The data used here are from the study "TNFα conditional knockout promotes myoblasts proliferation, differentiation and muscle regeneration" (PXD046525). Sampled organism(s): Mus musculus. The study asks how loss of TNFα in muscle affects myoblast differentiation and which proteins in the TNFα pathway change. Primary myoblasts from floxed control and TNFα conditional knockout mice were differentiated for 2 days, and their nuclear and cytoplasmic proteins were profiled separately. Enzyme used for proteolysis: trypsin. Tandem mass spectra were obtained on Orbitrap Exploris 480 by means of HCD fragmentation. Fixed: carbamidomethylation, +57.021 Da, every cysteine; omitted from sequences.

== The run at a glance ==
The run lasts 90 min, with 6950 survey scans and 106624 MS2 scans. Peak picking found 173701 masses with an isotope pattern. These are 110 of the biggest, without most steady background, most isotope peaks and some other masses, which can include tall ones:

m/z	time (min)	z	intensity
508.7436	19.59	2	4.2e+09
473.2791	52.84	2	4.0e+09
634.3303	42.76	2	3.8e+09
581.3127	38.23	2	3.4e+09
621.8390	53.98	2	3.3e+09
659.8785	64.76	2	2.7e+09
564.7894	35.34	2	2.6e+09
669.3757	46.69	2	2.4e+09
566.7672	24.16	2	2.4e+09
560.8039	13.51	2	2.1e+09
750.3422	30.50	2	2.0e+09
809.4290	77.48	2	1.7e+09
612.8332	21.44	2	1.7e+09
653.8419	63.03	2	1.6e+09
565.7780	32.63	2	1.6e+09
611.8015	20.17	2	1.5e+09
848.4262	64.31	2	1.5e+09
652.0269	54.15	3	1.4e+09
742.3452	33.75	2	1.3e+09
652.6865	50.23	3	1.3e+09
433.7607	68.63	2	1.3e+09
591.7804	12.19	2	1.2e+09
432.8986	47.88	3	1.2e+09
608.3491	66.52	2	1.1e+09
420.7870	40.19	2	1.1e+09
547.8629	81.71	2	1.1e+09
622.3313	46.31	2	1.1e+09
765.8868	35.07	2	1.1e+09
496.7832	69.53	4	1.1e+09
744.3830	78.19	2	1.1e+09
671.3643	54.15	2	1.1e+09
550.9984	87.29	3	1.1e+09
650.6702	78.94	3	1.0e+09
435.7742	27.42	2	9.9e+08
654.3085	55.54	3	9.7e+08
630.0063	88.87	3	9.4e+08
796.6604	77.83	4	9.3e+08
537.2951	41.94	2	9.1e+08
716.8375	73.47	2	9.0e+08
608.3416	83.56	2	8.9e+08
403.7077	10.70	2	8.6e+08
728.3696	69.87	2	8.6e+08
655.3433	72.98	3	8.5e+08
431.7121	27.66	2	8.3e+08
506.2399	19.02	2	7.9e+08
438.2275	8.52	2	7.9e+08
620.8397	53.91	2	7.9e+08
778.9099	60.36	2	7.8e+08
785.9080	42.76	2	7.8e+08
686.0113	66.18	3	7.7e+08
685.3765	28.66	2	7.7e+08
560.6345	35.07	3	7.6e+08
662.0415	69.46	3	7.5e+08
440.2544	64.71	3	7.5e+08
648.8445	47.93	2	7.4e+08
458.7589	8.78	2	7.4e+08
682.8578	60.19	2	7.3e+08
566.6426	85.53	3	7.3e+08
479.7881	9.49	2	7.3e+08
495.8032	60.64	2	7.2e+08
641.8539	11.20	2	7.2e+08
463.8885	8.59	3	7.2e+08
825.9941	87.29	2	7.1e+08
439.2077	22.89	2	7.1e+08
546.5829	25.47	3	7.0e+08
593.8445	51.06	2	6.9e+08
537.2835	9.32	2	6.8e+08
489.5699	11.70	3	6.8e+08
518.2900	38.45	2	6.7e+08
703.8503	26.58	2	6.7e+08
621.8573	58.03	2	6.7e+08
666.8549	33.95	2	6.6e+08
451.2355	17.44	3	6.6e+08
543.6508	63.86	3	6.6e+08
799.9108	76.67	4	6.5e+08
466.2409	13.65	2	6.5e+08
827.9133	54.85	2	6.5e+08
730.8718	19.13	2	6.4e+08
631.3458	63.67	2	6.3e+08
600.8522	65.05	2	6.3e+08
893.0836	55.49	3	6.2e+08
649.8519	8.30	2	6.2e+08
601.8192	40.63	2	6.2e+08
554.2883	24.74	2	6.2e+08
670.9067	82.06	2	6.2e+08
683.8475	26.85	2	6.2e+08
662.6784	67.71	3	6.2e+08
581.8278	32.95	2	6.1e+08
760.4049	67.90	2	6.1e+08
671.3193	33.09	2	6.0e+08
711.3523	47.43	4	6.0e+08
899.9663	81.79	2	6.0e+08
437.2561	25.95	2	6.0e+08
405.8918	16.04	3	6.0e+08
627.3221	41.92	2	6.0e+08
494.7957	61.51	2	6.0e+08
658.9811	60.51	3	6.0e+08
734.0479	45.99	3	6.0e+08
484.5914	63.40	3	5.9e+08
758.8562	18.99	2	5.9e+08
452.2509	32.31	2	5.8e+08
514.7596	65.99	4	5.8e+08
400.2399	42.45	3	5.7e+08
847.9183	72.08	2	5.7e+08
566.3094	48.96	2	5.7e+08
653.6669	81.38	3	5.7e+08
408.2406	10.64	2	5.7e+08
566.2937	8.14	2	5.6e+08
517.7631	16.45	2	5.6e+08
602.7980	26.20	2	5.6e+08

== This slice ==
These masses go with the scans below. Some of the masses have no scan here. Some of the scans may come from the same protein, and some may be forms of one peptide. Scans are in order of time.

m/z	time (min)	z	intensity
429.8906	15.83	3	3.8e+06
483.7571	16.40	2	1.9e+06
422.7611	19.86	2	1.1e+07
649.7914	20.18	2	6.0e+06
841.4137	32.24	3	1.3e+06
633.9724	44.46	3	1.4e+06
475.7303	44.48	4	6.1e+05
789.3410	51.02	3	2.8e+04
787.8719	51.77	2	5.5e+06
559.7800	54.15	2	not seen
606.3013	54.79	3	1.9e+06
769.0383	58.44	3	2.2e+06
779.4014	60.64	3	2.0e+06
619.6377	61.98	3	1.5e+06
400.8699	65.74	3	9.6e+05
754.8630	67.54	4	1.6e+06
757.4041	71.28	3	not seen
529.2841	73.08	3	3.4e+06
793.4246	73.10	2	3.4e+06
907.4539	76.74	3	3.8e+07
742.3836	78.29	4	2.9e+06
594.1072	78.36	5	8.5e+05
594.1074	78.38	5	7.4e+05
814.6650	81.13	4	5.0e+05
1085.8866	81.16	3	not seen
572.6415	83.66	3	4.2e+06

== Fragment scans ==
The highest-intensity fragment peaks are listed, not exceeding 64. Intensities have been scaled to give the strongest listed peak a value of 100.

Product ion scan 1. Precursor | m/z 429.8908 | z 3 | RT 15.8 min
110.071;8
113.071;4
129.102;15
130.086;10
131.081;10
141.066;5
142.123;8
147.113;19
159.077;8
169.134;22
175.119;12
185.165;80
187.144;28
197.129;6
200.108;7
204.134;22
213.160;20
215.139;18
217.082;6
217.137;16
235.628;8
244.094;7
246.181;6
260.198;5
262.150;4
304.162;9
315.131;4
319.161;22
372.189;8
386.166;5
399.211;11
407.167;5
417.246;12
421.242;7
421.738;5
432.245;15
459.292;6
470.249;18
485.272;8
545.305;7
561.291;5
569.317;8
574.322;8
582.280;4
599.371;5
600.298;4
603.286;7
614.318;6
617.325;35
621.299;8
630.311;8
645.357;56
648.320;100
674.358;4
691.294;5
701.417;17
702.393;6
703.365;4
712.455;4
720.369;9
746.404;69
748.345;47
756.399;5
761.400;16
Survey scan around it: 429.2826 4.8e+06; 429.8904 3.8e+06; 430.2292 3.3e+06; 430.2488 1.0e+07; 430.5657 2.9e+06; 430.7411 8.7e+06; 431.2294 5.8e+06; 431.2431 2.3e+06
Suggested sequence: KDGALEEQIER
Probability correct: 0.90
Source protein: Nuclear cap-binding protein subunit 1 (Ncbp1, Q3UYV9)
Assigned peaks: 175.119 is y1+; 304.162 is y2+; 372.189 is b4+; 417.246 is y3+; 485.272 is b5+; 545.305 is y4+; 614.318 is b6+

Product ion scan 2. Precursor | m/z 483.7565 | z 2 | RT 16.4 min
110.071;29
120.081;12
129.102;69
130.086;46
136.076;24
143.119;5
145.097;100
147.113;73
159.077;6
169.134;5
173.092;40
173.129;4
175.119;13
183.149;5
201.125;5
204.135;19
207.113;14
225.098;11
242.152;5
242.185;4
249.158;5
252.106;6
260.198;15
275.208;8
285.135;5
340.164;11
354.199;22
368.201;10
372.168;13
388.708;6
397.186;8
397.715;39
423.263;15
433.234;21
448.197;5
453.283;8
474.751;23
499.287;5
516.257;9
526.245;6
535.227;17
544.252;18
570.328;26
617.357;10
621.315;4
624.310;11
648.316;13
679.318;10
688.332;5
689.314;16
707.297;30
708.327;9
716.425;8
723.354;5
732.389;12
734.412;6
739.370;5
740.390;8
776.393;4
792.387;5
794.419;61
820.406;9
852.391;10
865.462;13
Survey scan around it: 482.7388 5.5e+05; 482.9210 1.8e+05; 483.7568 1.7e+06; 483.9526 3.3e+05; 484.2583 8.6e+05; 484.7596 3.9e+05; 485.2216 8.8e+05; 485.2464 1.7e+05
Suggested sequence: TASHFYIK
Probability correct: 0.99
Source protein: Activating signal cointegrator 1 complex subunit 3 (Ascc3, E9PZJ8)
Assigned peaks: 110.071 is imm. H; 120.081 is imm. F; 129.102 is y1-H2O+; 130.086 is y1-NH3+; 136.076 is imm. Y; 145.097 is a2+; 147.113 is y1+; 159.077 is AS internal; 173.092 is b2+; 225.098 is SH internal; 242.185 is y2-H2O+; 260.198 is y2+; 285.135 is HF internal; 354.199 is y5++; 372.168 is SHF internal; 388.708 is y6-H2O++; 397.186 is b4+; 397.715 is y6++; 423.263 is y3+; 433.234 is y7++; 448.197 is HFY internal; 474.751 is precursor-H2O++; 516.257 is a5+; 526.245 is b5-H2O+; 544.252 is b5+; 570.328 is y4+; 689.314 is b6-H2O+; 794.419 is y6+; 820.406 is b7+; 865.462 is y7+

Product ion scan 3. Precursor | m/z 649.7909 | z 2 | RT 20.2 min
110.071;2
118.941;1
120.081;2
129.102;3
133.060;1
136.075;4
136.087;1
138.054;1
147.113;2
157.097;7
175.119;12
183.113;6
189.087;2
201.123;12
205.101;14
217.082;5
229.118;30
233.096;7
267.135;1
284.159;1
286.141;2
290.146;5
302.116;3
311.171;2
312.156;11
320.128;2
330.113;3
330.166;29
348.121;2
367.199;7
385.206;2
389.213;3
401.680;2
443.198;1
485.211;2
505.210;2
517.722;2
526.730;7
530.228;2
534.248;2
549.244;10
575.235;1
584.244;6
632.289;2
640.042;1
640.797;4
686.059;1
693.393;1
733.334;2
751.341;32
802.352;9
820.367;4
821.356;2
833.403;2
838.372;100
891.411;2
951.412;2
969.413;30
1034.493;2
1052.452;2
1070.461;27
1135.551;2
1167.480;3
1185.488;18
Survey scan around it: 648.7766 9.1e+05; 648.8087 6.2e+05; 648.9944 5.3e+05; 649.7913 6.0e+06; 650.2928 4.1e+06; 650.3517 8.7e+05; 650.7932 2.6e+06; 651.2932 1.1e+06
Suggested sequence: LDTMSTTCVDR
Probability correct: 0.99
Source protein: Nuclear cap-binding protein subunit 1 (Ncbp1, Q3UYV9)
Assigned peaks: 175.119 is y1+; 189.087 is ST internal; 201.123 is a2+; 205.101 is TM-CO internal; 217.082 is DT internal; 229.118 is b2+; 233.096 is TM internal; 290.146 is y2+; 302.116 is TMS-H2O internal; 312.156 is b3-H2O+; 320.128 is TMS internal; 330.113 is DTM-H2O internal; 330.166 is b3+; 348.121 is DTM internal; 389.213 is y3+; 443.198 is b4-H2O+; 485.211 is y8++; 526.730 is y9-H2O++; 530.228 is b5-H2O+; 549.244 is y4+; 584.244 is y10-H2O++; 632.289 is y5-H2O+; 733.334 is y6-H2O+; 751.341 is y6+; 820.367 is y7-H2O+; 838.372 is y7+; 969.413 is y8+; 1052.452 is y9-H2O+; 1070.461 is y9+; 1167.480 is y10-H2O+; 1185.488 is y10+

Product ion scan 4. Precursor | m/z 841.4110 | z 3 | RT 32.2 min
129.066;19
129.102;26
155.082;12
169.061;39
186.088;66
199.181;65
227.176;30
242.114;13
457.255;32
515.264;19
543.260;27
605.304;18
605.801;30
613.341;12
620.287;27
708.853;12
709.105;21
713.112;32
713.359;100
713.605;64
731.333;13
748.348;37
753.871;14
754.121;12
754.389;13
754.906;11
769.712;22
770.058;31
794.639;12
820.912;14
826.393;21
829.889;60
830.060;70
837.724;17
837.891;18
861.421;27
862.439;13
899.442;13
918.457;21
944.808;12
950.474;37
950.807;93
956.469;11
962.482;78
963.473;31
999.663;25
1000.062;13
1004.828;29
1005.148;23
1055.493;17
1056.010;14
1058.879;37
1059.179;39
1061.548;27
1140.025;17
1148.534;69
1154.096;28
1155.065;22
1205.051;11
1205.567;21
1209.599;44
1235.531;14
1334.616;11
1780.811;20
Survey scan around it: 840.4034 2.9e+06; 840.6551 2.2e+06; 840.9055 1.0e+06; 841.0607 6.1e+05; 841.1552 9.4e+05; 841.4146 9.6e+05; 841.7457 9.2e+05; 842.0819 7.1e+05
Suggested sequence: ILGENSKPNYGCQVTIQSEQEK
Probability correct: 0.90
Source protein: Activating signal cointegrator 1 complex subunit 3 (Ascc3, E9PZJ8)
Assigned peaks: 129.102 is y1-H2O+; 199.181 is a2+; 227.176 is b2+; 620.287 is y5+; 731.333 is b13++; 748.348 is y6+; 861.421 is y7+; 962.482 is y8+; 1055.493 is y18++; 1061.548 is y9+; 1140.025 is y20-NH3++; 1148.534 is y20++; 1205.051 is y21++; 1780.811 is y15+

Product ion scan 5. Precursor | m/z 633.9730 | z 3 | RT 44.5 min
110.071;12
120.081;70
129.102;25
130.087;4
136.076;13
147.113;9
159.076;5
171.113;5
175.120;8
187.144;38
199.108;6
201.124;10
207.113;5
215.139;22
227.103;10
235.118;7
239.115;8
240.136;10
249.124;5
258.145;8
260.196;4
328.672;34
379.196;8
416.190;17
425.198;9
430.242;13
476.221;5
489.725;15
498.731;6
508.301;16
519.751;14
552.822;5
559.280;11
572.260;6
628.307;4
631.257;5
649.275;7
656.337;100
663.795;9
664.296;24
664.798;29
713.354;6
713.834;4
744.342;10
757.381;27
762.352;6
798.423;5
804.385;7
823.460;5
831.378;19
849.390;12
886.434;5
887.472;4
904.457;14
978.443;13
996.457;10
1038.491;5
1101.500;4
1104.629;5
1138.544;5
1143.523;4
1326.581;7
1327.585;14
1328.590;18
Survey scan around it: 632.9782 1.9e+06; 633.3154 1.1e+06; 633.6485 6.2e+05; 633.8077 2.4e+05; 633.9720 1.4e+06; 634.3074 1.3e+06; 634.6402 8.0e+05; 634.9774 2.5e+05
Suggested sequence: THHDASISFFTPETPGR
Probability correct: 0.99
Source protein: Activating signal cointegrator 1 complex subunit 3 (Ascc3, E9PZJ8)
Assigned peaks: 110.071 is imm. H; 120.081 is imm. F; 159.076 is AS internal; 171.113 is TP-CO internal; 175.120 is y1+; 199.108 is TP internal; 201.124 is SI internal; 207.113 is y4-NH3++; 227.103 is PE internal; 239.115 is b2+; 249.124 is FT internal; 328.672 is y6++; 379.196 is y7++; 416.190 is b8-H2O++; 425.198 is b8++; 430.242 is y4+; 489.725 is b9-H2O++; 498.731 is b9++; 559.280 is y5+; 572.260 is b10++; 628.307 is precursor-NH3+++; 631.257 is b6-H2O+; 649.275 is b6+; 656.337 is y6+; 744.342 is b7-H2O+; 757.381 is y7+; 762.352 is b7+; 831.378 is b8-H2O+; 849.390 is b8+; 886.434 is y8-H2O+; 904.457 is y8+; 978.443 is b9-H2O+; 996.457 is b9+; 1138.544 is y10+; 1143.523 is b10+

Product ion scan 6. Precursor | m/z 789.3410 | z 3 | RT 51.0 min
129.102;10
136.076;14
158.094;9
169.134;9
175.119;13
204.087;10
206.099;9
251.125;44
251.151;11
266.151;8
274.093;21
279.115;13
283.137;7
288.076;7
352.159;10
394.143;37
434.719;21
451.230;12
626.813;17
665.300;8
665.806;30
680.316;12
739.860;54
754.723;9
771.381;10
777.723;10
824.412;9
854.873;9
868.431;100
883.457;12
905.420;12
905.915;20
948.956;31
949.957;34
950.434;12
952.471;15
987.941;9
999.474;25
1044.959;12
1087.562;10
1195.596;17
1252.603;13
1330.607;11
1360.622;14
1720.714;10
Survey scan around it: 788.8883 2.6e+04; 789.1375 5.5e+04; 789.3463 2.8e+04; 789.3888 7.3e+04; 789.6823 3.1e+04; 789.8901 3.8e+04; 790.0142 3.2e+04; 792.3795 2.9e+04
Suggested sequence: MFDYTDDPEGPVMPGSHSVER
Probability correct: 0.99
Source protein: Nuclear cap-binding protein subunit 1 (Ncbp1, Q3UYV9)
Assigned peaks: 136.076 is imm. Y; 158.094 is y1-NH3+; 175.119 is y1+; 251.125 is a2+; 279.115 is b2+; 394.143 is b3+; 434.719 is y8++; 626.813 is y12++; 739.860 is y14++; 771.381 is y7+; 854.873 is y16++; 868.431 is y8+; 905.420 is y17++; 905.915 is y17++ 13C; 999.474 is y9+; 1195.596 is y11+; 1252.603 is y12+

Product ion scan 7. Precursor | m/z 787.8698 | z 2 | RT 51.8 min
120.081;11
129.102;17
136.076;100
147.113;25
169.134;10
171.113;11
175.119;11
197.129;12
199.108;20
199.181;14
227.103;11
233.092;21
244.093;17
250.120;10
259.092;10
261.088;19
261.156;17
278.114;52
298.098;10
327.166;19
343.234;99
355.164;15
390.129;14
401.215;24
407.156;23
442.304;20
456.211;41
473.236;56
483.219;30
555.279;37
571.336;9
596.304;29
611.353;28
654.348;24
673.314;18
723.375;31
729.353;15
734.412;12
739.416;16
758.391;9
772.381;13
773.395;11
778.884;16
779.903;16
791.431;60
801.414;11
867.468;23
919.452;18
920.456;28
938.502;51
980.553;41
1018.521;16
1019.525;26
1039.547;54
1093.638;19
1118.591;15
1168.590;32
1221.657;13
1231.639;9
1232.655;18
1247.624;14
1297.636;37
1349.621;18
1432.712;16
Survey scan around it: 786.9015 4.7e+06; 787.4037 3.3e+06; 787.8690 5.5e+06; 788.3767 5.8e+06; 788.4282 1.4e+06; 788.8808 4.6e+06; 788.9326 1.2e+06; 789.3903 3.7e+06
Suggested sequence: YNEETFGYEVPVK
Probability correct: 0.90
Source protein: Malectin (Mlec, Q6ZQI3)
Assigned peaks: 120.081 is imm. F; 129.102 is y1-H2O+; 136.076 is imm. Y; 147.113 is y1+; 169.134 is VP-CO internal; 197.129 is VP internal; 244.093 is NE internal; 250.120 is a2+; 259.092 is EE internal; 261.088 is b2-NH3+; 278.114 is b2+; 343.234 is y3+; 390.129 is b3-NH3+; 407.156 is b3+; 442.304 is y4+; 734.412 is y6+; 791.431 is y7+; 938.502 is y8+; 1039.547 is y9+; 1168.590 is y10+; 1297.636 is y11+

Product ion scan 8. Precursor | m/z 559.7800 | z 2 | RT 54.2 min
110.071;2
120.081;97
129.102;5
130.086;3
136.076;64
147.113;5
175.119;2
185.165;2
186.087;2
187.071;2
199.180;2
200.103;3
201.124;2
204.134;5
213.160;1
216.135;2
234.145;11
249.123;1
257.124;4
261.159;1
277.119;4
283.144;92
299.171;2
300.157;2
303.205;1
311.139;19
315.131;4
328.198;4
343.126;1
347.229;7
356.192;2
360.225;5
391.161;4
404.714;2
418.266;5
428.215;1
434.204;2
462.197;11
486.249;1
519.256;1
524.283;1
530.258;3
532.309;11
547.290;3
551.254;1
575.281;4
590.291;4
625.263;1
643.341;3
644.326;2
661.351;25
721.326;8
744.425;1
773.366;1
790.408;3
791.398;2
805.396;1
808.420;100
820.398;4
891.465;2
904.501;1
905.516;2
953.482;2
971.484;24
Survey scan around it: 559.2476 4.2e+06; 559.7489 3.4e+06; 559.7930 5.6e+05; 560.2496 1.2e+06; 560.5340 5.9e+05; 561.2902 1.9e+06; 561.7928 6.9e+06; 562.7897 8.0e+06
Suggested sequence: FYFENALSK
Probability correct: 0.99
Source protein: Calcium/calmodulin-dependent protein kinase type II subunit delta (Camk2d, Q6PHZ2)
Assigned peaks: 120.081 is imm. F; 129.102 is y1-H2O+; 130.086 is y1-NH3+; 136.076 is imm. Y; 147.113 is y1+; 186.087 is NA internal; 201.124 is y4-NH3++; 216.135 is y2-H2O+; 234.145 is y2+; 249.123 is FE-CO internal; 277.119 is FE internal; 283.144 is a2+; 299.171 is NAL internal; 311.139 is b2+; 315.131 is ENA internal; 347.229 is y3+; 391.161 is FEN internal; 404.714 is y7++; 418.266 is y4+; 428.215 is ENAL internal; 462.197 is FENA internal; 486.249 is y8++; 532.309 is y5+; 643.341 is y6-H2O+; 644.326 is y6-NH3+; 661.351 is y6+; 790.408 is y7-H2O+; 791.398 is y7-NH3+; 808.420 is y7+; 971.484 is y8+

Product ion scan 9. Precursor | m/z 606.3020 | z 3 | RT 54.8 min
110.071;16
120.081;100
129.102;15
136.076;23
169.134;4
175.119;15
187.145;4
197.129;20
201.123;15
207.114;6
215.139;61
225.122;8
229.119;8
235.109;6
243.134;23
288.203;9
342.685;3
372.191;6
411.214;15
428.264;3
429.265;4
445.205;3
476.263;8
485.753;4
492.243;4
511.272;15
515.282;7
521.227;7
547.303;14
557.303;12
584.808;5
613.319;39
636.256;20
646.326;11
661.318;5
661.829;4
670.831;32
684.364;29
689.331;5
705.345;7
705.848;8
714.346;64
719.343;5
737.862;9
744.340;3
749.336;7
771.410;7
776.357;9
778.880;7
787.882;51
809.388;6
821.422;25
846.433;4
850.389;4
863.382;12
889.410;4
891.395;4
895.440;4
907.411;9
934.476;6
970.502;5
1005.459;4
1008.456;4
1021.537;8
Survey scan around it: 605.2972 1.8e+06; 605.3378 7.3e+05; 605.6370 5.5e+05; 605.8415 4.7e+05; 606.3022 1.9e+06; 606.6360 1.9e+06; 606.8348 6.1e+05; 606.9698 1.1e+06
Suggested sequence: ELFSDGFSIHHAGMLR
Probability correct: 0.99
Source protein: Activating signal cointegrator 1 complex subunit 3 (Ascc3, E9PZJ8)
Assigned peaks: 110.071 is imm. H; 120.081 is imm. F; 175.119 is y1+; 201.123 is SI internal; 207.114 is FS-CO internal; 215.139 is a2+; 225.122 is b2-H2O+; 235.109 is FS internal; 243.134 is b2+; 288.203 is y2+; 342.685 is y6++; 372.191 is b3-H2O+; 411.214 is y7++; 476.263 is y4+; 511.272 is y9++; 547.303 is y5+; 584.808 is y10++; 613.319 is y11++; 661.829 is y12-H2O++; 670.831 is y12++; 684.364 is y6+; 705.345 is y13-H2O++; 705.848 is y13-H2O++ 13C; 714.346 is y13++; 778.880 is y14-H2O++; 787.882 is y14++; 821.422 is y7+; 1021.537 is y9+
Apparently also in the isolation window: KGTDIMYTGTLDCWR/3 at m/z 606.28, with 515.282 is b5+; 521.227 is y3+; 636.256 is y4+; 646.326 is b6+; 749.336 is y5+; 809.388 is b7+; 850.389 is y6+; 907.411 is y7+; 1008.456 is y8+

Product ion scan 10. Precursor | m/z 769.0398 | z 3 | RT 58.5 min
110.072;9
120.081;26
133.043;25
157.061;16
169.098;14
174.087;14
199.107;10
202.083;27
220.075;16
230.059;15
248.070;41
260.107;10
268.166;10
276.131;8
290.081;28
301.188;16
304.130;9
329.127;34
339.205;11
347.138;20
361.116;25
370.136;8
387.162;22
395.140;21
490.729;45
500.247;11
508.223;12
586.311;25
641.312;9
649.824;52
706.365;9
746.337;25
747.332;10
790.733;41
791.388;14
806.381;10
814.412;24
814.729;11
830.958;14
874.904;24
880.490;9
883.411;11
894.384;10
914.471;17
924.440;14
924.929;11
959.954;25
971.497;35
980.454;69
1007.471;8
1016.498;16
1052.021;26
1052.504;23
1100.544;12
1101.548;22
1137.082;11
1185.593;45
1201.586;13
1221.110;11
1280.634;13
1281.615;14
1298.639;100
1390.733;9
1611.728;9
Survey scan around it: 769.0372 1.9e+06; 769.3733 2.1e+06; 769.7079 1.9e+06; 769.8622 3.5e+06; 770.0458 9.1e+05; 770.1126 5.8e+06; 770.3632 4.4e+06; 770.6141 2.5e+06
Suggested sequence: NSGQISCFLPTEGPEYGHALK
Probability correct: 0.90
Source protein: Activating signal cointegrator 1 complex subunit 3 (Ascc3, E9PZJ8)
Assigned peaks: 110.072 is imm. H; 120.081 is imm. F; 133.043 is imm. C(cam); 174.087 is a2+; 202.083 is b2+; 370.136 is b4-NH3+; 387.162 is b4+; 395.140 is SCF internal; 500.247 is b5+; 508.223 is ISCF internal; 641.312 is y12-NH3++; 649.824 is y12++; 706.365 is y13++; 894.384 is b8+; 914.471 is y8+; 971.497 is y9+; 1007.471 is b9+; 1052.504 is y19++; 1100.544 is y10+; 1201.586 is y11+; 1280.634 is y12-H2O+; 1281.615 is y12-NH3+; 1298.639 is y12+

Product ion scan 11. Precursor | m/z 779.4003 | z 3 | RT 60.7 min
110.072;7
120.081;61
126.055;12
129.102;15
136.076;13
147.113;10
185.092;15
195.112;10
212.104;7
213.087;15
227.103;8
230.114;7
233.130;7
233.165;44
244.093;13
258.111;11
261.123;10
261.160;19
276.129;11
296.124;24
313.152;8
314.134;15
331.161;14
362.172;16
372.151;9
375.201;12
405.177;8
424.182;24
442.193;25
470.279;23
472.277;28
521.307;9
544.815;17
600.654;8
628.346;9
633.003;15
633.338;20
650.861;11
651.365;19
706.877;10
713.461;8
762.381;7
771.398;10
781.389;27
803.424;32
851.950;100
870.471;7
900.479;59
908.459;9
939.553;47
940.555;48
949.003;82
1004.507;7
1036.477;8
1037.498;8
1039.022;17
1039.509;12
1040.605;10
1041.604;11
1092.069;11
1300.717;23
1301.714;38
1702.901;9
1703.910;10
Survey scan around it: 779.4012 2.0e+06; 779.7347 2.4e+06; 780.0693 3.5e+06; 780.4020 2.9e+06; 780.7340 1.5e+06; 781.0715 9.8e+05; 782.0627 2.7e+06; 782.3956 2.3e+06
Suggested sequence: FLNEQFQEPYTPELKPVEK
Probability correct: 0.90
Source protein: Activating signal cointegrator 1 complex subunit 3 (Ascc3, E9PZJ8)
Assigned peaks: 120.081 is imm. F; 129.102 is y1-H2O+; 136.076 is imm. Y; 147.113 is y1+; 233.165 is a2+; 261.160 is b2+; 362.172 is PYT internal; 372.151 is NEQ internal; 375.201 is b3+; 405.177 is EQF internal; 470.279 is y8++; 472.277 is y4+; 650.861 is y11++; 706.877 is y12-NH3++; 713.461 is y6+; 908.459 is y15-NH3++; 939.553 is y8+; 940.555 is y8+ 13C; 1036.477 is b8+; 1040.605 is y9+; 1041.604 is y9+ 13C; 1300.717 is y11+

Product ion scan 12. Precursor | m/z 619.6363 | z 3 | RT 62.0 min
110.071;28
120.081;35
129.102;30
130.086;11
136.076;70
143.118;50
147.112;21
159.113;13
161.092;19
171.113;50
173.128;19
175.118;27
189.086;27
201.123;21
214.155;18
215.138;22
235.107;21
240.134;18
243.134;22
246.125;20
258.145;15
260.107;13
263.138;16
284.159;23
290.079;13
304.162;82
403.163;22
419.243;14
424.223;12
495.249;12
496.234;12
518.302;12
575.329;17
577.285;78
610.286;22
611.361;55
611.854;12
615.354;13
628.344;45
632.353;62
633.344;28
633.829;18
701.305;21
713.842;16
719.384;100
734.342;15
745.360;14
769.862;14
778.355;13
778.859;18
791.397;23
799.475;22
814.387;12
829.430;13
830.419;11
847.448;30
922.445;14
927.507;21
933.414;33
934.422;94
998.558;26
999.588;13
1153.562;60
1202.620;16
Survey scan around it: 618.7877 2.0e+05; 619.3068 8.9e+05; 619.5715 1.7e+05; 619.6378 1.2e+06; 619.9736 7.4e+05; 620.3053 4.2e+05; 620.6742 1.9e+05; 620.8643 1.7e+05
Suggested sequence: TSIECLPELIHACEGK
Probability correct: 0.99
Source protein: Activating signal cointegrator 1 complex subunit 3 (Ascc3, E9PZJ8)
Assigned peaks: 110.071 is imm. H; 129.102 is y1-H2O+; 130.086 is y1-NH3+; 147.112 is y1+; 161.092 is a2+; 189.086 is b2+; 284.159 is b3-H2O+; 403.163 is IEC internal; 577.285 is y10++; 633.829 is y11++; 701.305 is y6+; 713.842 is y12++; 778.355 is y13++; 778.859 is y13++ 13C; 814.387 is y7+; 1153.562 is y10+

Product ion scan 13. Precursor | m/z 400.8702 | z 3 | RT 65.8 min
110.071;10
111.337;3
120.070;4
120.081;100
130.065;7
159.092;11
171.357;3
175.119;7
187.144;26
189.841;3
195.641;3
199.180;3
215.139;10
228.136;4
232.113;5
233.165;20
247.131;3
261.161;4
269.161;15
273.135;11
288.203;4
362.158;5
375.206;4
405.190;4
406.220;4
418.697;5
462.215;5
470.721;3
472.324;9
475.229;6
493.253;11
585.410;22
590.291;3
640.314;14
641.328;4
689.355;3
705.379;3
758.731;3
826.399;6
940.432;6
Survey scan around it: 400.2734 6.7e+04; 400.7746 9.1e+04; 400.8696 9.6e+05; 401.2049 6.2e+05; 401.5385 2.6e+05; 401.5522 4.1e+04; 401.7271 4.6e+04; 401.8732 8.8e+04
Suggested sequence: FINWFSHHL
Probability correct: 0.99
Source protein: Nuclear cap-binding protein subunit 1 (Ncbp1, Q3UYV9)
Assigned peaks: 110.071 is imm. H; 120.081 is imm. F; 159.092 is imm. W; 228.136 is IN internal; 233.165 is a2+; 247.131 is y4++; 261.161 is b2+; 269.161 is y2+; 362.158 is SHH internal; 375.206 is b3+; 406.220 is y3+; 462.215 is y7-NH3++; 470.721 is y7++; 493.253 is y4+; 640.314 is y5+; 826.399 is y6+; 940.432 is y7+

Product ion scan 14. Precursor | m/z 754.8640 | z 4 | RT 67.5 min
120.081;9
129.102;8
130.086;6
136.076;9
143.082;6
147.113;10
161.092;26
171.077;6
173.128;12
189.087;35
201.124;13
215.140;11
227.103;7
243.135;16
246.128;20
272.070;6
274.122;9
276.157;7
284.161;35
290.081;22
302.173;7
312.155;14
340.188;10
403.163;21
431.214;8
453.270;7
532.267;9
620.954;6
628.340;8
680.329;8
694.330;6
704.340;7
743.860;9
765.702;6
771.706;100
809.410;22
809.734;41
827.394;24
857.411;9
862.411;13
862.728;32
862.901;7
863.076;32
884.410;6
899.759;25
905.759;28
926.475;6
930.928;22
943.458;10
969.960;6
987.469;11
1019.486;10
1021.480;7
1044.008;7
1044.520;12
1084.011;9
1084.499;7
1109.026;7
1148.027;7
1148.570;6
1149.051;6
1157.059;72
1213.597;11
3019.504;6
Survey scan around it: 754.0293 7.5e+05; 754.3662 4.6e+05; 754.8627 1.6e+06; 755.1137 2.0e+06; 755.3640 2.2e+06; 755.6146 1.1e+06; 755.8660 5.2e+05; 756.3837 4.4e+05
Relative to scan 12, this peptide measures about 1159.54 Da heavier. The peaks in common include that scan's b2+ and y1+. Moved by the same mass, divided by the ion's charge: scan 12's y10++ to 1157.059 (y20++ here), y11++ to 1213.597 (y21++ here).
Suggested sequence: TSIECLPELIHACEGKDHVFSSMVEK
Probability correct: 0.99
Source protein: Activating signal cointegrator 1 complex subunit 3 (Ascc3, E9PZJ8)
Assigned peaks: 120.081 is imm. F; 129.102 is y1-H2O+; 130.086 is y1-NH3+; 147.113 is y1+; 161.092 is a2+; 171.077 is b2-H2O+; 173.128 is SI-CO internal; 189.087 is b2+; 201.124 is SI internal; 215.140 is IE-CO internal; 227.103 is PE internal; 243.135 is IE internal; 246.128 is CL-CO internal; 272.070 is EC-H2O internal; 274.122 is CL internal; 276.157 is y2+; 284.161 is b3-H2O+; 290.081 is EC internal; 302.173 is b3+; 340.188 is LPE internal; 403.163 is IEC internal; 431.214 is b4+; 453.270 is LPEL internal; 532.267 is y9++; 620.954 is y16+++; 680.329 is y6+; 704.340 is b6+; 771.706 is y20+++; 809.410 is y21+++; 827.394 is y7+; 905.759 is y23+++; 926.475 is y8+; 930.928 is y16++; 943.458 is y24+++; 987.469 is y17++; 1044.008 is y18++; 1157.059 is y20++; 1213.597 is y21++

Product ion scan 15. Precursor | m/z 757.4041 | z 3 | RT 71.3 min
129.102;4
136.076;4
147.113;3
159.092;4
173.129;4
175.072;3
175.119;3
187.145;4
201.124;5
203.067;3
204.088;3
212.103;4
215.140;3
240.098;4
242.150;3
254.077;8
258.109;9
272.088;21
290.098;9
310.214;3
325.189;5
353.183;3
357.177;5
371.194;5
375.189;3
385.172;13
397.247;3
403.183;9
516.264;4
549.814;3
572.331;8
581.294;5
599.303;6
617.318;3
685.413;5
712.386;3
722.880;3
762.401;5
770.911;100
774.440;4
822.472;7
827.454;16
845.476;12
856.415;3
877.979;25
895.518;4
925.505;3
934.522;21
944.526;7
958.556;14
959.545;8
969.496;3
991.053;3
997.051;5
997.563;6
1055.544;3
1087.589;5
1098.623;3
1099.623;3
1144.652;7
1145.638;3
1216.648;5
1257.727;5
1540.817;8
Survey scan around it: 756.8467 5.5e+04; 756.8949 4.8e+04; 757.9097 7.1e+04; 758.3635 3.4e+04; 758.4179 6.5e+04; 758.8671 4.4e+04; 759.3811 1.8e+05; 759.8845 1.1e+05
Suggested sequence: DSSLLTIPNIEQHHLHLFR
Probability correct: 0.99
Source protein: Activating signal cointegrator 1 complex subunit 3 (Ascc3, E9PZJ8)
Assigned peaks: 173.129 is SL-CO internal; 175.072 is a2+; 175.119 is y1+; 187.145 is LT-CO internal; 201.124 is SL internal; 203.067 is b2+; 212.103 is PN internal; 215.140 is LT internal; 272.088 is b3-H2O+; 290.098 is b3+; 325.189 is IPN internal; 357.177 is NIE internal; 375.189 is a4+; 385.172 is b4-H2O+; 403.183 is b4+; 516.264 is b5+; 572.331 is y4+; 599.303 is b6-H2O+; 617.318 is b6+; 685.413 is y5+; 712.386 is b7-H2O+; 762.401 is y12-NH3++; 770.911 is y12++; 822.472 is y6+; 827.454 is b8+; 877.979 is y14++; 925.505 is y15-H2O++; 934.522 is y15++; 959.545 is y7+; 991.053 is y16++; 1087.589 is y8+; 1216.648 is y9+; 1540.817 is y12+
Apparently also in the isolation window: EQLWLANEGLITK/2 at m/z 757.92, with 147.113 is y1+; 258.109 is b2+; 371.194 is b3+; 774.440 is y7+; 845.476 is y8+; 958.556 is y9+; 1257.727 is y11+

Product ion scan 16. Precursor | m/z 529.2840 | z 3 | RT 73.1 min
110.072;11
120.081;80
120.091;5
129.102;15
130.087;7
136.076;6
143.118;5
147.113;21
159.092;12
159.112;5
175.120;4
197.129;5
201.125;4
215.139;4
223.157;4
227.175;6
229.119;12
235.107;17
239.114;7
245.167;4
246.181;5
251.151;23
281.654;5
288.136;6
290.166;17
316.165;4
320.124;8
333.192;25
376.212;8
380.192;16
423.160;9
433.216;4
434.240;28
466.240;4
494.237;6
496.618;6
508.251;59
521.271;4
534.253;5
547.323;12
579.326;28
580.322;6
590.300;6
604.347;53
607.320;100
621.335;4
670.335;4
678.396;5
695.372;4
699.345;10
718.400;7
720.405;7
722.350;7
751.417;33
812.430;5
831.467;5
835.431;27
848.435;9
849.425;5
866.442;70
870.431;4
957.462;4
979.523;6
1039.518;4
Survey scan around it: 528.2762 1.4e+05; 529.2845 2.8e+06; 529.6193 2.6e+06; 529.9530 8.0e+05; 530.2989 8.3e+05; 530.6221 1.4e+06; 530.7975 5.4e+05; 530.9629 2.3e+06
Suggested sequence: LHEQVLDFGLTWK
Probability correct: 0.99
Source protein: Activating signal cointegrator 1 complex subunit 3 (Ascc3, E9PZJ8)
Assigned peaks: 110.072 is imm. H; 120.081 is imm. F; 129.102 is y1-H2O+; 130.087 is y1-NH3+; 147.113 is y1+; 159.092 is imm. W; 197.129 is LT-H2O internal; 201.125 is LD-CO internal; 215.139 is LT internal; 223.157 is a2+; 229.119 is LD internal; 251.151 is b2+; 288.136 is TW internal; 316.165 is y2-NH3+; 320.124 is DFG internal; 333.192 is y2+; 376.212 is y6++; 380.192 is b3+; 434.240 is y3+; 494.237 is HEQV internal; 508.251 is b4+; 547.323 is y4+; 579.326 is a5+; 604.347 is y5+; 607.320 is b5+; 720.405 is b6+; 751.417 is y6+; 835.431 is b7+; 848.435 is y7-H2O+; 866.442 is y7+; 979.523 is y8+; 1039.518 is b9+

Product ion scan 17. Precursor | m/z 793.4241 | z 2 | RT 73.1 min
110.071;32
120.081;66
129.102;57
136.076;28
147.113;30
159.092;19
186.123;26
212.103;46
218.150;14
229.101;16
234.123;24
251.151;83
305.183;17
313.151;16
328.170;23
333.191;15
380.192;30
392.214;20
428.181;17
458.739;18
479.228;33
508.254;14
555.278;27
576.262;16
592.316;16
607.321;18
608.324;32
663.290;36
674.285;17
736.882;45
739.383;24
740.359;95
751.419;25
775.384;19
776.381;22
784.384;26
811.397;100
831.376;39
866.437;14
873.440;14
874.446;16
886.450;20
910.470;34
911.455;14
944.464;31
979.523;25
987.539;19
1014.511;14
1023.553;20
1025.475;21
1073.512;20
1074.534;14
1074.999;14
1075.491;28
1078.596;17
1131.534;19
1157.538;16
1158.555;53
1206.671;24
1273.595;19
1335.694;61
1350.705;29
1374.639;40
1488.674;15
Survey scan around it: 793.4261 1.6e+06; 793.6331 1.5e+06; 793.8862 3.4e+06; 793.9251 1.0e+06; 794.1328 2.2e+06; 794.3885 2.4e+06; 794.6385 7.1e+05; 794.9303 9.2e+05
Same neutral mass as scan 16, at another charge and at about the same time. The peaks in common include scan 16's b3+, b4+, b5+, y1+, y2+, y6+, y7+ and y8+.
Suggested sequence: LHEQVLDFGLTWK
Probability correct: 0.99
Source protein: Activating signal cointegrator 1 complex subunit 3 (Ascc3, E9PZJ8)
Assigned peaks: 110.071 is imm. H; 120.081 is imm. F; 129.102 is y1-H2O+; 147.113 is y1+; 159.092 is imm. W; 251.151 is b2+; 333.191 is y2+; 380.192 is b3+; 508.254 is b4+; 607.321 is b5+; 736.882 is y12++; 751.419 is y6+; 866.437 is y7+; 979.523 is y8+; 1078.596 is y9+; 1206.671 is y10+; 1335.694 is y11+
Apparently also in the isolation window: FGSFHSPALEDADFDGKPMVLVAGQYSTGK/4 at m/z 793.63, with 305.183 is y3+; 392.214 is y4+; 555.278 is y5+; 576.262 is b5+; 663.290 is b6+; 740.359 is y7+; 811.397 is y8+; 831.376 is b8+; 910.470 is y9+; 944.464 is b9+; 1023.553 is y10+; 1073.512 is b10+; 1350.705 is y13+

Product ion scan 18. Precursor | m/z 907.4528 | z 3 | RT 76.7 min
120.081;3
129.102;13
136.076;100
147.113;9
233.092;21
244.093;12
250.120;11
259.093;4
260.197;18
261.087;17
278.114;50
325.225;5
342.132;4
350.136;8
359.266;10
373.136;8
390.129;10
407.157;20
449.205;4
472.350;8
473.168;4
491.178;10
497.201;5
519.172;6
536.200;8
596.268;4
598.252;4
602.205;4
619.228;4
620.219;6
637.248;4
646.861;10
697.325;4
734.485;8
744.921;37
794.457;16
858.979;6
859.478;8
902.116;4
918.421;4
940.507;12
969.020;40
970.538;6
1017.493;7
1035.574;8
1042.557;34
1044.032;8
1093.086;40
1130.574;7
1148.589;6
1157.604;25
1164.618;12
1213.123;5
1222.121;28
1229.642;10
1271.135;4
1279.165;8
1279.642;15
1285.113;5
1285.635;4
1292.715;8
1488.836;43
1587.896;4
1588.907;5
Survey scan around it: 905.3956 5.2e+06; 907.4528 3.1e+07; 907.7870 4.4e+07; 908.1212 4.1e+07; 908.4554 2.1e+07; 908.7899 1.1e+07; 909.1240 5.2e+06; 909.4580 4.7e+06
Against scan 7, this peptide measures about 1145.61 Da heavier. The peaks in common include scan 7's b2+, b3+ and y1+. Moved by the same mass: that scan's y3+ to 1488.836 (y13+ here), y4+ to 1587.896 (y14+ here).
Suggested sequence: YNEETFGYEVPVKEEGDYVLVLK
Probability correct: 0.99
Source protein: Malectin (Mlec, Q6ZQI3)
Assigned peaks: 120.081 is imm. F; 129.102 is y1-H2O+; 136.076 is imm. Y; 147.113 is y1+; 244.093 is NE internal; 250.120 is a2+; 259.093 is EE internal; 260.197 is y2+; 261.087 is b2-NH3+; 278.114 is b2+; 325.225 is PVK internal; 350.136 is GYE internal; 359.266 is y3+; 373.136 is NEE internal; 390.129 is b3-NH3+; 407.157 is b3+; 449.205 is GYEV internal; 472.350 is y4+; 497.201 is FGYE internal; 519.172 is b4-NH3+; 536.200 is b4+; 620.219 is b5-NH3+; 637.248 is b5+; 646.861 is y11++; 734.485 is y6+; 744.921 is y13++; 794.457 is y14++; 858.979 is y15++; 859.478 is y15++ 13C; 940.507 is y16++; 969.020 is y17++; 1035.574 is y9+; 1042.557 is y18++; 1093.086 is y19++; 1148.589 is y20-H2O++; 1157.604 is y20++; 1164.618 is y10+; 1213.123 is y21-H2O++; 1222.121 is y21++; 1292.715 is y11+; 1488.836 is y13+; 1587.896 is y14+; 1588.907 is y14+ 13C

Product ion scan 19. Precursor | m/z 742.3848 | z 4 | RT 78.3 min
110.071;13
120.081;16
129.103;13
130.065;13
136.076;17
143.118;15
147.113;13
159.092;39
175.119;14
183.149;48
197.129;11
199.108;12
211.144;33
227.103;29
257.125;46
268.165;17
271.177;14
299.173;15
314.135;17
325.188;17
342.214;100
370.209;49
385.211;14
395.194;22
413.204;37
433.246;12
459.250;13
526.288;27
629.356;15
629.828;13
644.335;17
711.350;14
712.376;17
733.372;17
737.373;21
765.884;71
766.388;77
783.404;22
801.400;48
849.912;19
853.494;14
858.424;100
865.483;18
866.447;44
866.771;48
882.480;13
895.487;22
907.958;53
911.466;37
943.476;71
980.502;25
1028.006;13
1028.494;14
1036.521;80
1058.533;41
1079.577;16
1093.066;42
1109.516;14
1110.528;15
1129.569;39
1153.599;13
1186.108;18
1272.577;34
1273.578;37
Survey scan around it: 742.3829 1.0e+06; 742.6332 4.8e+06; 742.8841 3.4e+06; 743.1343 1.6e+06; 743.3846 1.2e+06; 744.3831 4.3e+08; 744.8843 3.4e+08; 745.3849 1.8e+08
Suggested sequence: AGAGLPESVIWAVNAGGEAHVDVHGIHFR
Probability correct: 0.99
Source protein: Malectin (Mlec, Q6ZQI3)
Assigned peaks: 110.071 is imm. H; 120.081 is imm. F; 159.092 is imm. W; 175.119 is y1+; 183.149 is LP-CO internal; 199.108 is PE-CO internal; 211.144 is LP internal; 227.103 is PE internal; 257.125 is b4+; 268.165 is GLP internal; 299.173 is GAGL internal; 314.135 is PES internal; 342.214 is a5+; 370.209 is b5+; 413.204 is PESV internal; 433.246 is y7++; 459.250 is y3+; 526.288 is PESVI internal; 629.356 is y5+; 644.335 is y11++; 737.373 is y13++; 765.884 is y14++; 766.388 is y14++ 13C; 801.400 is y15++; 849.912 is y16-NH3++; 858.424 is y16++; 865.483 is y7+; 866.447 is y24+++; 895.487 is b10+; 907.958 is y17++; 943.476 is y18++; 980.502 is y8+; 1028.006 is y19-NH3++; 1036.521 is y19++; 1079.577 is y9+; 1093.066 is y20++; 1186.108 is y22++

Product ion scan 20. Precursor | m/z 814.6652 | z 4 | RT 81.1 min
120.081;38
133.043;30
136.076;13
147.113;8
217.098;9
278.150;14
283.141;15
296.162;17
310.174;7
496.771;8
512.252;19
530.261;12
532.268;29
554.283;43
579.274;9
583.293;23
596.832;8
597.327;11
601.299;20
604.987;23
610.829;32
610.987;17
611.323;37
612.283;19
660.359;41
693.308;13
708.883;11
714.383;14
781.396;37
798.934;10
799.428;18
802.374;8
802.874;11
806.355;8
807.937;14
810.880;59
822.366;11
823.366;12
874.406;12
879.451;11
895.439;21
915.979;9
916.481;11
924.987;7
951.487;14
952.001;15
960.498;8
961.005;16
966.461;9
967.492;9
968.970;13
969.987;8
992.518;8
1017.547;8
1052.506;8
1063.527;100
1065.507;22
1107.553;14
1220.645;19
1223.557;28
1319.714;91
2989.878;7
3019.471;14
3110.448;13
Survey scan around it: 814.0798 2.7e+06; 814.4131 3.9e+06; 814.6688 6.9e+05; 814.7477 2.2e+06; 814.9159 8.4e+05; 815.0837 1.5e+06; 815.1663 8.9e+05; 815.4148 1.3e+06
Suggested sequence: LSYHQHILDIVPPTFSALCPANPTCIYK
Probability correct: 0.99
Source protein: Nuclear cap-binding protein subunit 1 (Ncbp1, Q3UYV9)
Assigned peaks: 120.081 is imm. F; 133.043 is imm. C(cam); 136.076 is imm. Y; 147.113 is y1+; 278.150 is PPT-H2O internal; 283.141 is PAN internal; 296.162 is PPT internal; 310.174 is y2+; 496.771 is b8++; 530.261 is PPTFS internal; 532.268 is y9++; 554.283 is b9++; 583.293 is y4+; 601.299 is PPTFSA internal; 610.829 is b10++; 612.283 is y10++; 660.359 is b11++; 708.883 is b12++; 781.396 is y6+; 798.934 is b14-H2O++; 799.428 is b14-NH3++; 807.937 is b14++; 879.451 is b7+; 895.439 is y7+; 915.979 is b16-H2O++; 916.481 is b16-NH3++; 924.987 is b16++; 952.001 is b17-NH3++; 960.498 is b17++; 961.005 is b17++ 13C; 968.970 is y17++; 1063.527 is y9+; 1107.553 is b9+; 1220.645 is b10+; 1223.557 is y10+; 1319.714 is b11+

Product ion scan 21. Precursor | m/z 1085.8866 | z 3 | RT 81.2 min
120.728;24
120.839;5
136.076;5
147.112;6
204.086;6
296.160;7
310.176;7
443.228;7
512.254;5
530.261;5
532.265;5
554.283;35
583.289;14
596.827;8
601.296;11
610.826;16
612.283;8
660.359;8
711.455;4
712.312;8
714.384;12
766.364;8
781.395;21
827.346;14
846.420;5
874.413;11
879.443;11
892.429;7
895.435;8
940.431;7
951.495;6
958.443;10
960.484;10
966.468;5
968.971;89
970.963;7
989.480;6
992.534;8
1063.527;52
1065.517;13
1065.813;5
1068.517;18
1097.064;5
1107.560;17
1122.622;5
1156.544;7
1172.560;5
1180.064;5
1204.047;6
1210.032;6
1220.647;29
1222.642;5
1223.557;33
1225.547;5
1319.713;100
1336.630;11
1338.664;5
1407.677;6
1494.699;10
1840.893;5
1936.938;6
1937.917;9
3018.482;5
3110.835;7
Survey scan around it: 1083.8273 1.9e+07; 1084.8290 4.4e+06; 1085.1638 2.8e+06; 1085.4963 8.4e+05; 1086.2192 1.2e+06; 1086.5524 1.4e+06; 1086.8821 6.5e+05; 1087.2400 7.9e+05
The same neutral mass as scan 20, at another charge and at about the same time. Shared peaks include that scan's y4+, y6+, y7+, y9+, y9++, y10+, y10++ and y17++.
Suggested sequence: LSYHQHILDIVPPTFSALCPANPTCIYK
Probability correct: 0.99
Source protein: Nuclear cap-binding protein subunit 1 (Ncbp1, Q3UYV9)
Assigned peaks: 136.076 is imm. Y; 147.112 is y1+; 296.160 is PPT internal; 310.176 is y2+; 443.228 is PPTF internal; 530.261 is PPTFS internal; 532.265 is y9++; 554.283 is b9++; 583.289 is y4+; 601.296 is PPTFSA internal; 610.826 is b10++; 612.283 is y10++; 660.359 is b11++; 766.364 is b6+; 781.395 is y6+; 879.443 is b7+; 895.435 is y7+; 951.495 is b17-H2O++; 966.468 is y8+; 968.971 is y17++; 992.534 is b8+; 1063.527 is y9+; 1097.064 is b19++; 1107.560 is b9+; 1220.647 is b10+; 1223.557 is y10+; 1319.713 is b11+; 1336.630 is y11+; 1407.677 is y12+; 1494.699 is y13+; 1936.938 is y17+

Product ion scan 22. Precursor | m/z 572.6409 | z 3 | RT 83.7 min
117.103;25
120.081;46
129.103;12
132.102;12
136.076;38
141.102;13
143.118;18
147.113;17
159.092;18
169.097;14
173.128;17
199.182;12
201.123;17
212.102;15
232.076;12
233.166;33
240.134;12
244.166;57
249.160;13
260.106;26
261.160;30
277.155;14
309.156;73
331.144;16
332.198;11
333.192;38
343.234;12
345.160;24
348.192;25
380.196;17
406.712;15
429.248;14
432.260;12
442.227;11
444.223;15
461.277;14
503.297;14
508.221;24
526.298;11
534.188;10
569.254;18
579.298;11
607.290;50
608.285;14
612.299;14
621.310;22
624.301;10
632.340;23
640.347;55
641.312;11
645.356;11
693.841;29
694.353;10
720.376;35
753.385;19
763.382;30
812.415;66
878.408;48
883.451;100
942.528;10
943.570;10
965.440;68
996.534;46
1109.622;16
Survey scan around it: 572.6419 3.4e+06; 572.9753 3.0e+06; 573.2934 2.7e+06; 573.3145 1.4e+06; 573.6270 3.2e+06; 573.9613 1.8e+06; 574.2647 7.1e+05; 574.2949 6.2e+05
Suggested sequence: VCALYILAGT[-18.0106]VDDVPK
Probability correct: 0.45
Alternative assignments: VCALYILAGTVD[-18.0106]DVPK, 0.20; VCALYILAGTVDD[-18.0106]VPK, 0.20
Source protein: Malectin (Mlec, Q6ZQI3)
Assigned peaks (first sequence): 129.103 is y1-H2O+; 136.076 is imm. Y; 147.113 is y1+; 212.102 is AGT[-18.0106] internal; 240.134 is GT[-18.0106]V internal; 244.166 is y2+; 260.106 is b2+; 331.144 is b3+; 343.234 is y3+; 345.160 is CAL internal; 348.192 is ALY internal; 406.712 is y8++; 442.227 is y9++; 444.223 is b4+; 461.277 is ALYI internal; 508.221 is CALY internal; 579.298 is a5+; 607.290 is b5+; 720.376 is b6+; 812.415 is y8+; 883.451 is y9+; 996.534 is y10+; 1109.622 is y11+

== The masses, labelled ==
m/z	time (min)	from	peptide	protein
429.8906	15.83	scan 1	KDGALEEQIER	Ncbp1
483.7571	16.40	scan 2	TASHFYIK	Ascc3
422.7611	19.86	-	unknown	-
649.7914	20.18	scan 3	LDTMSTTCVDR	Ncbp1
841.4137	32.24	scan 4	ILGENSKPNYGCQVTIQSEQEK	Ascc3
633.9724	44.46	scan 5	THHDASISFFTPETPGR	Ascc3
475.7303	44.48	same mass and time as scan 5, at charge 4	THHDASISFFTPETPGR	Ascc3
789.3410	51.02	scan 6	MFDYTDDPEGPVMPGSHSVER	Ncbp1
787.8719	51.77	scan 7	YNEETFGYEVPVK	Mlec
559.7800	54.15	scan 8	FYFENALSK	Camk2d
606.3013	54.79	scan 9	ELFSDGFSIHHAGMLR	Ascc3
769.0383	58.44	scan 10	NSGQISCFLPTEGPEYGHALK	Ascc3
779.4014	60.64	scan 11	FLNEQFQEPYTPELKPVEK	Ascc3
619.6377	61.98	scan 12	TSIECLPELIHACEGK	Ascc3
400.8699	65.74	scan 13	FINWFSHHL	Ncbp1
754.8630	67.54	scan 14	TSIECLPELIHACEGKDHVFSSMVEK	Ascc3
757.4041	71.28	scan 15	DSSLLTIPNIEQHHLHLFR	Ascc3
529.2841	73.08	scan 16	LHEQVLDFGLTWK	Ascc3
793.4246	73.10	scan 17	LHEQVLDFGLTWK	Ascc3
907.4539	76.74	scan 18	YNEETFGYEVPVKEEGDYVLVLK	Mlec
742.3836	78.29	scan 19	AGAGLPESVIWAVNAGGEAHVDVHGIHFR	Mlec
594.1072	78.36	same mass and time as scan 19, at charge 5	AGAGLPESVIWAVNAGGEAHVDVHGIHFR	Mlec
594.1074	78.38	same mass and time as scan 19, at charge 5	AGAGLPESVIWAVNAGGEAHVDVHGIHFR	Mlec
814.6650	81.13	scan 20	LSYHQHILDIVPPTFSALCPANPTCIYK	Ncbp1
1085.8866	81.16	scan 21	LSYHQHILDIVPPTFSALCPANPTCIYK	Ncbp1
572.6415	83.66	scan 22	VCALYILAGT[-18.0106]VDDVPK (site uncertain)	Mlec

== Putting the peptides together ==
- Scans 1, 3, 6, 13, 20 and 21: 5 peptides of Nuclear cap-binding protein subunit 1 (Ncbp1, Q3UYV9). These scans cover residues 291-311, 402-421, 459-486 and 684-694 of its 790 residues.
- Scans 2, 4, 5, 9, 10, 11, 12, 14, 15, 16 and 17: 10 peptides of Activating signal cointegrator 1 complex subunit 3 (Ascc3, E9PZJ8). These scans cover residues 36-48, 199-217, 313-334, 742-762, 774-789, 985-992, 1959-1977, 1992-2017 and 2139-2155 of its 2198 residues.
- Scans 7, 18, 19 and 22: 4 peptides of Malectin (Mlec, Q6ZQI3). These scans cover residues 39-67, 103-125 and 204-219 of its 291 residues.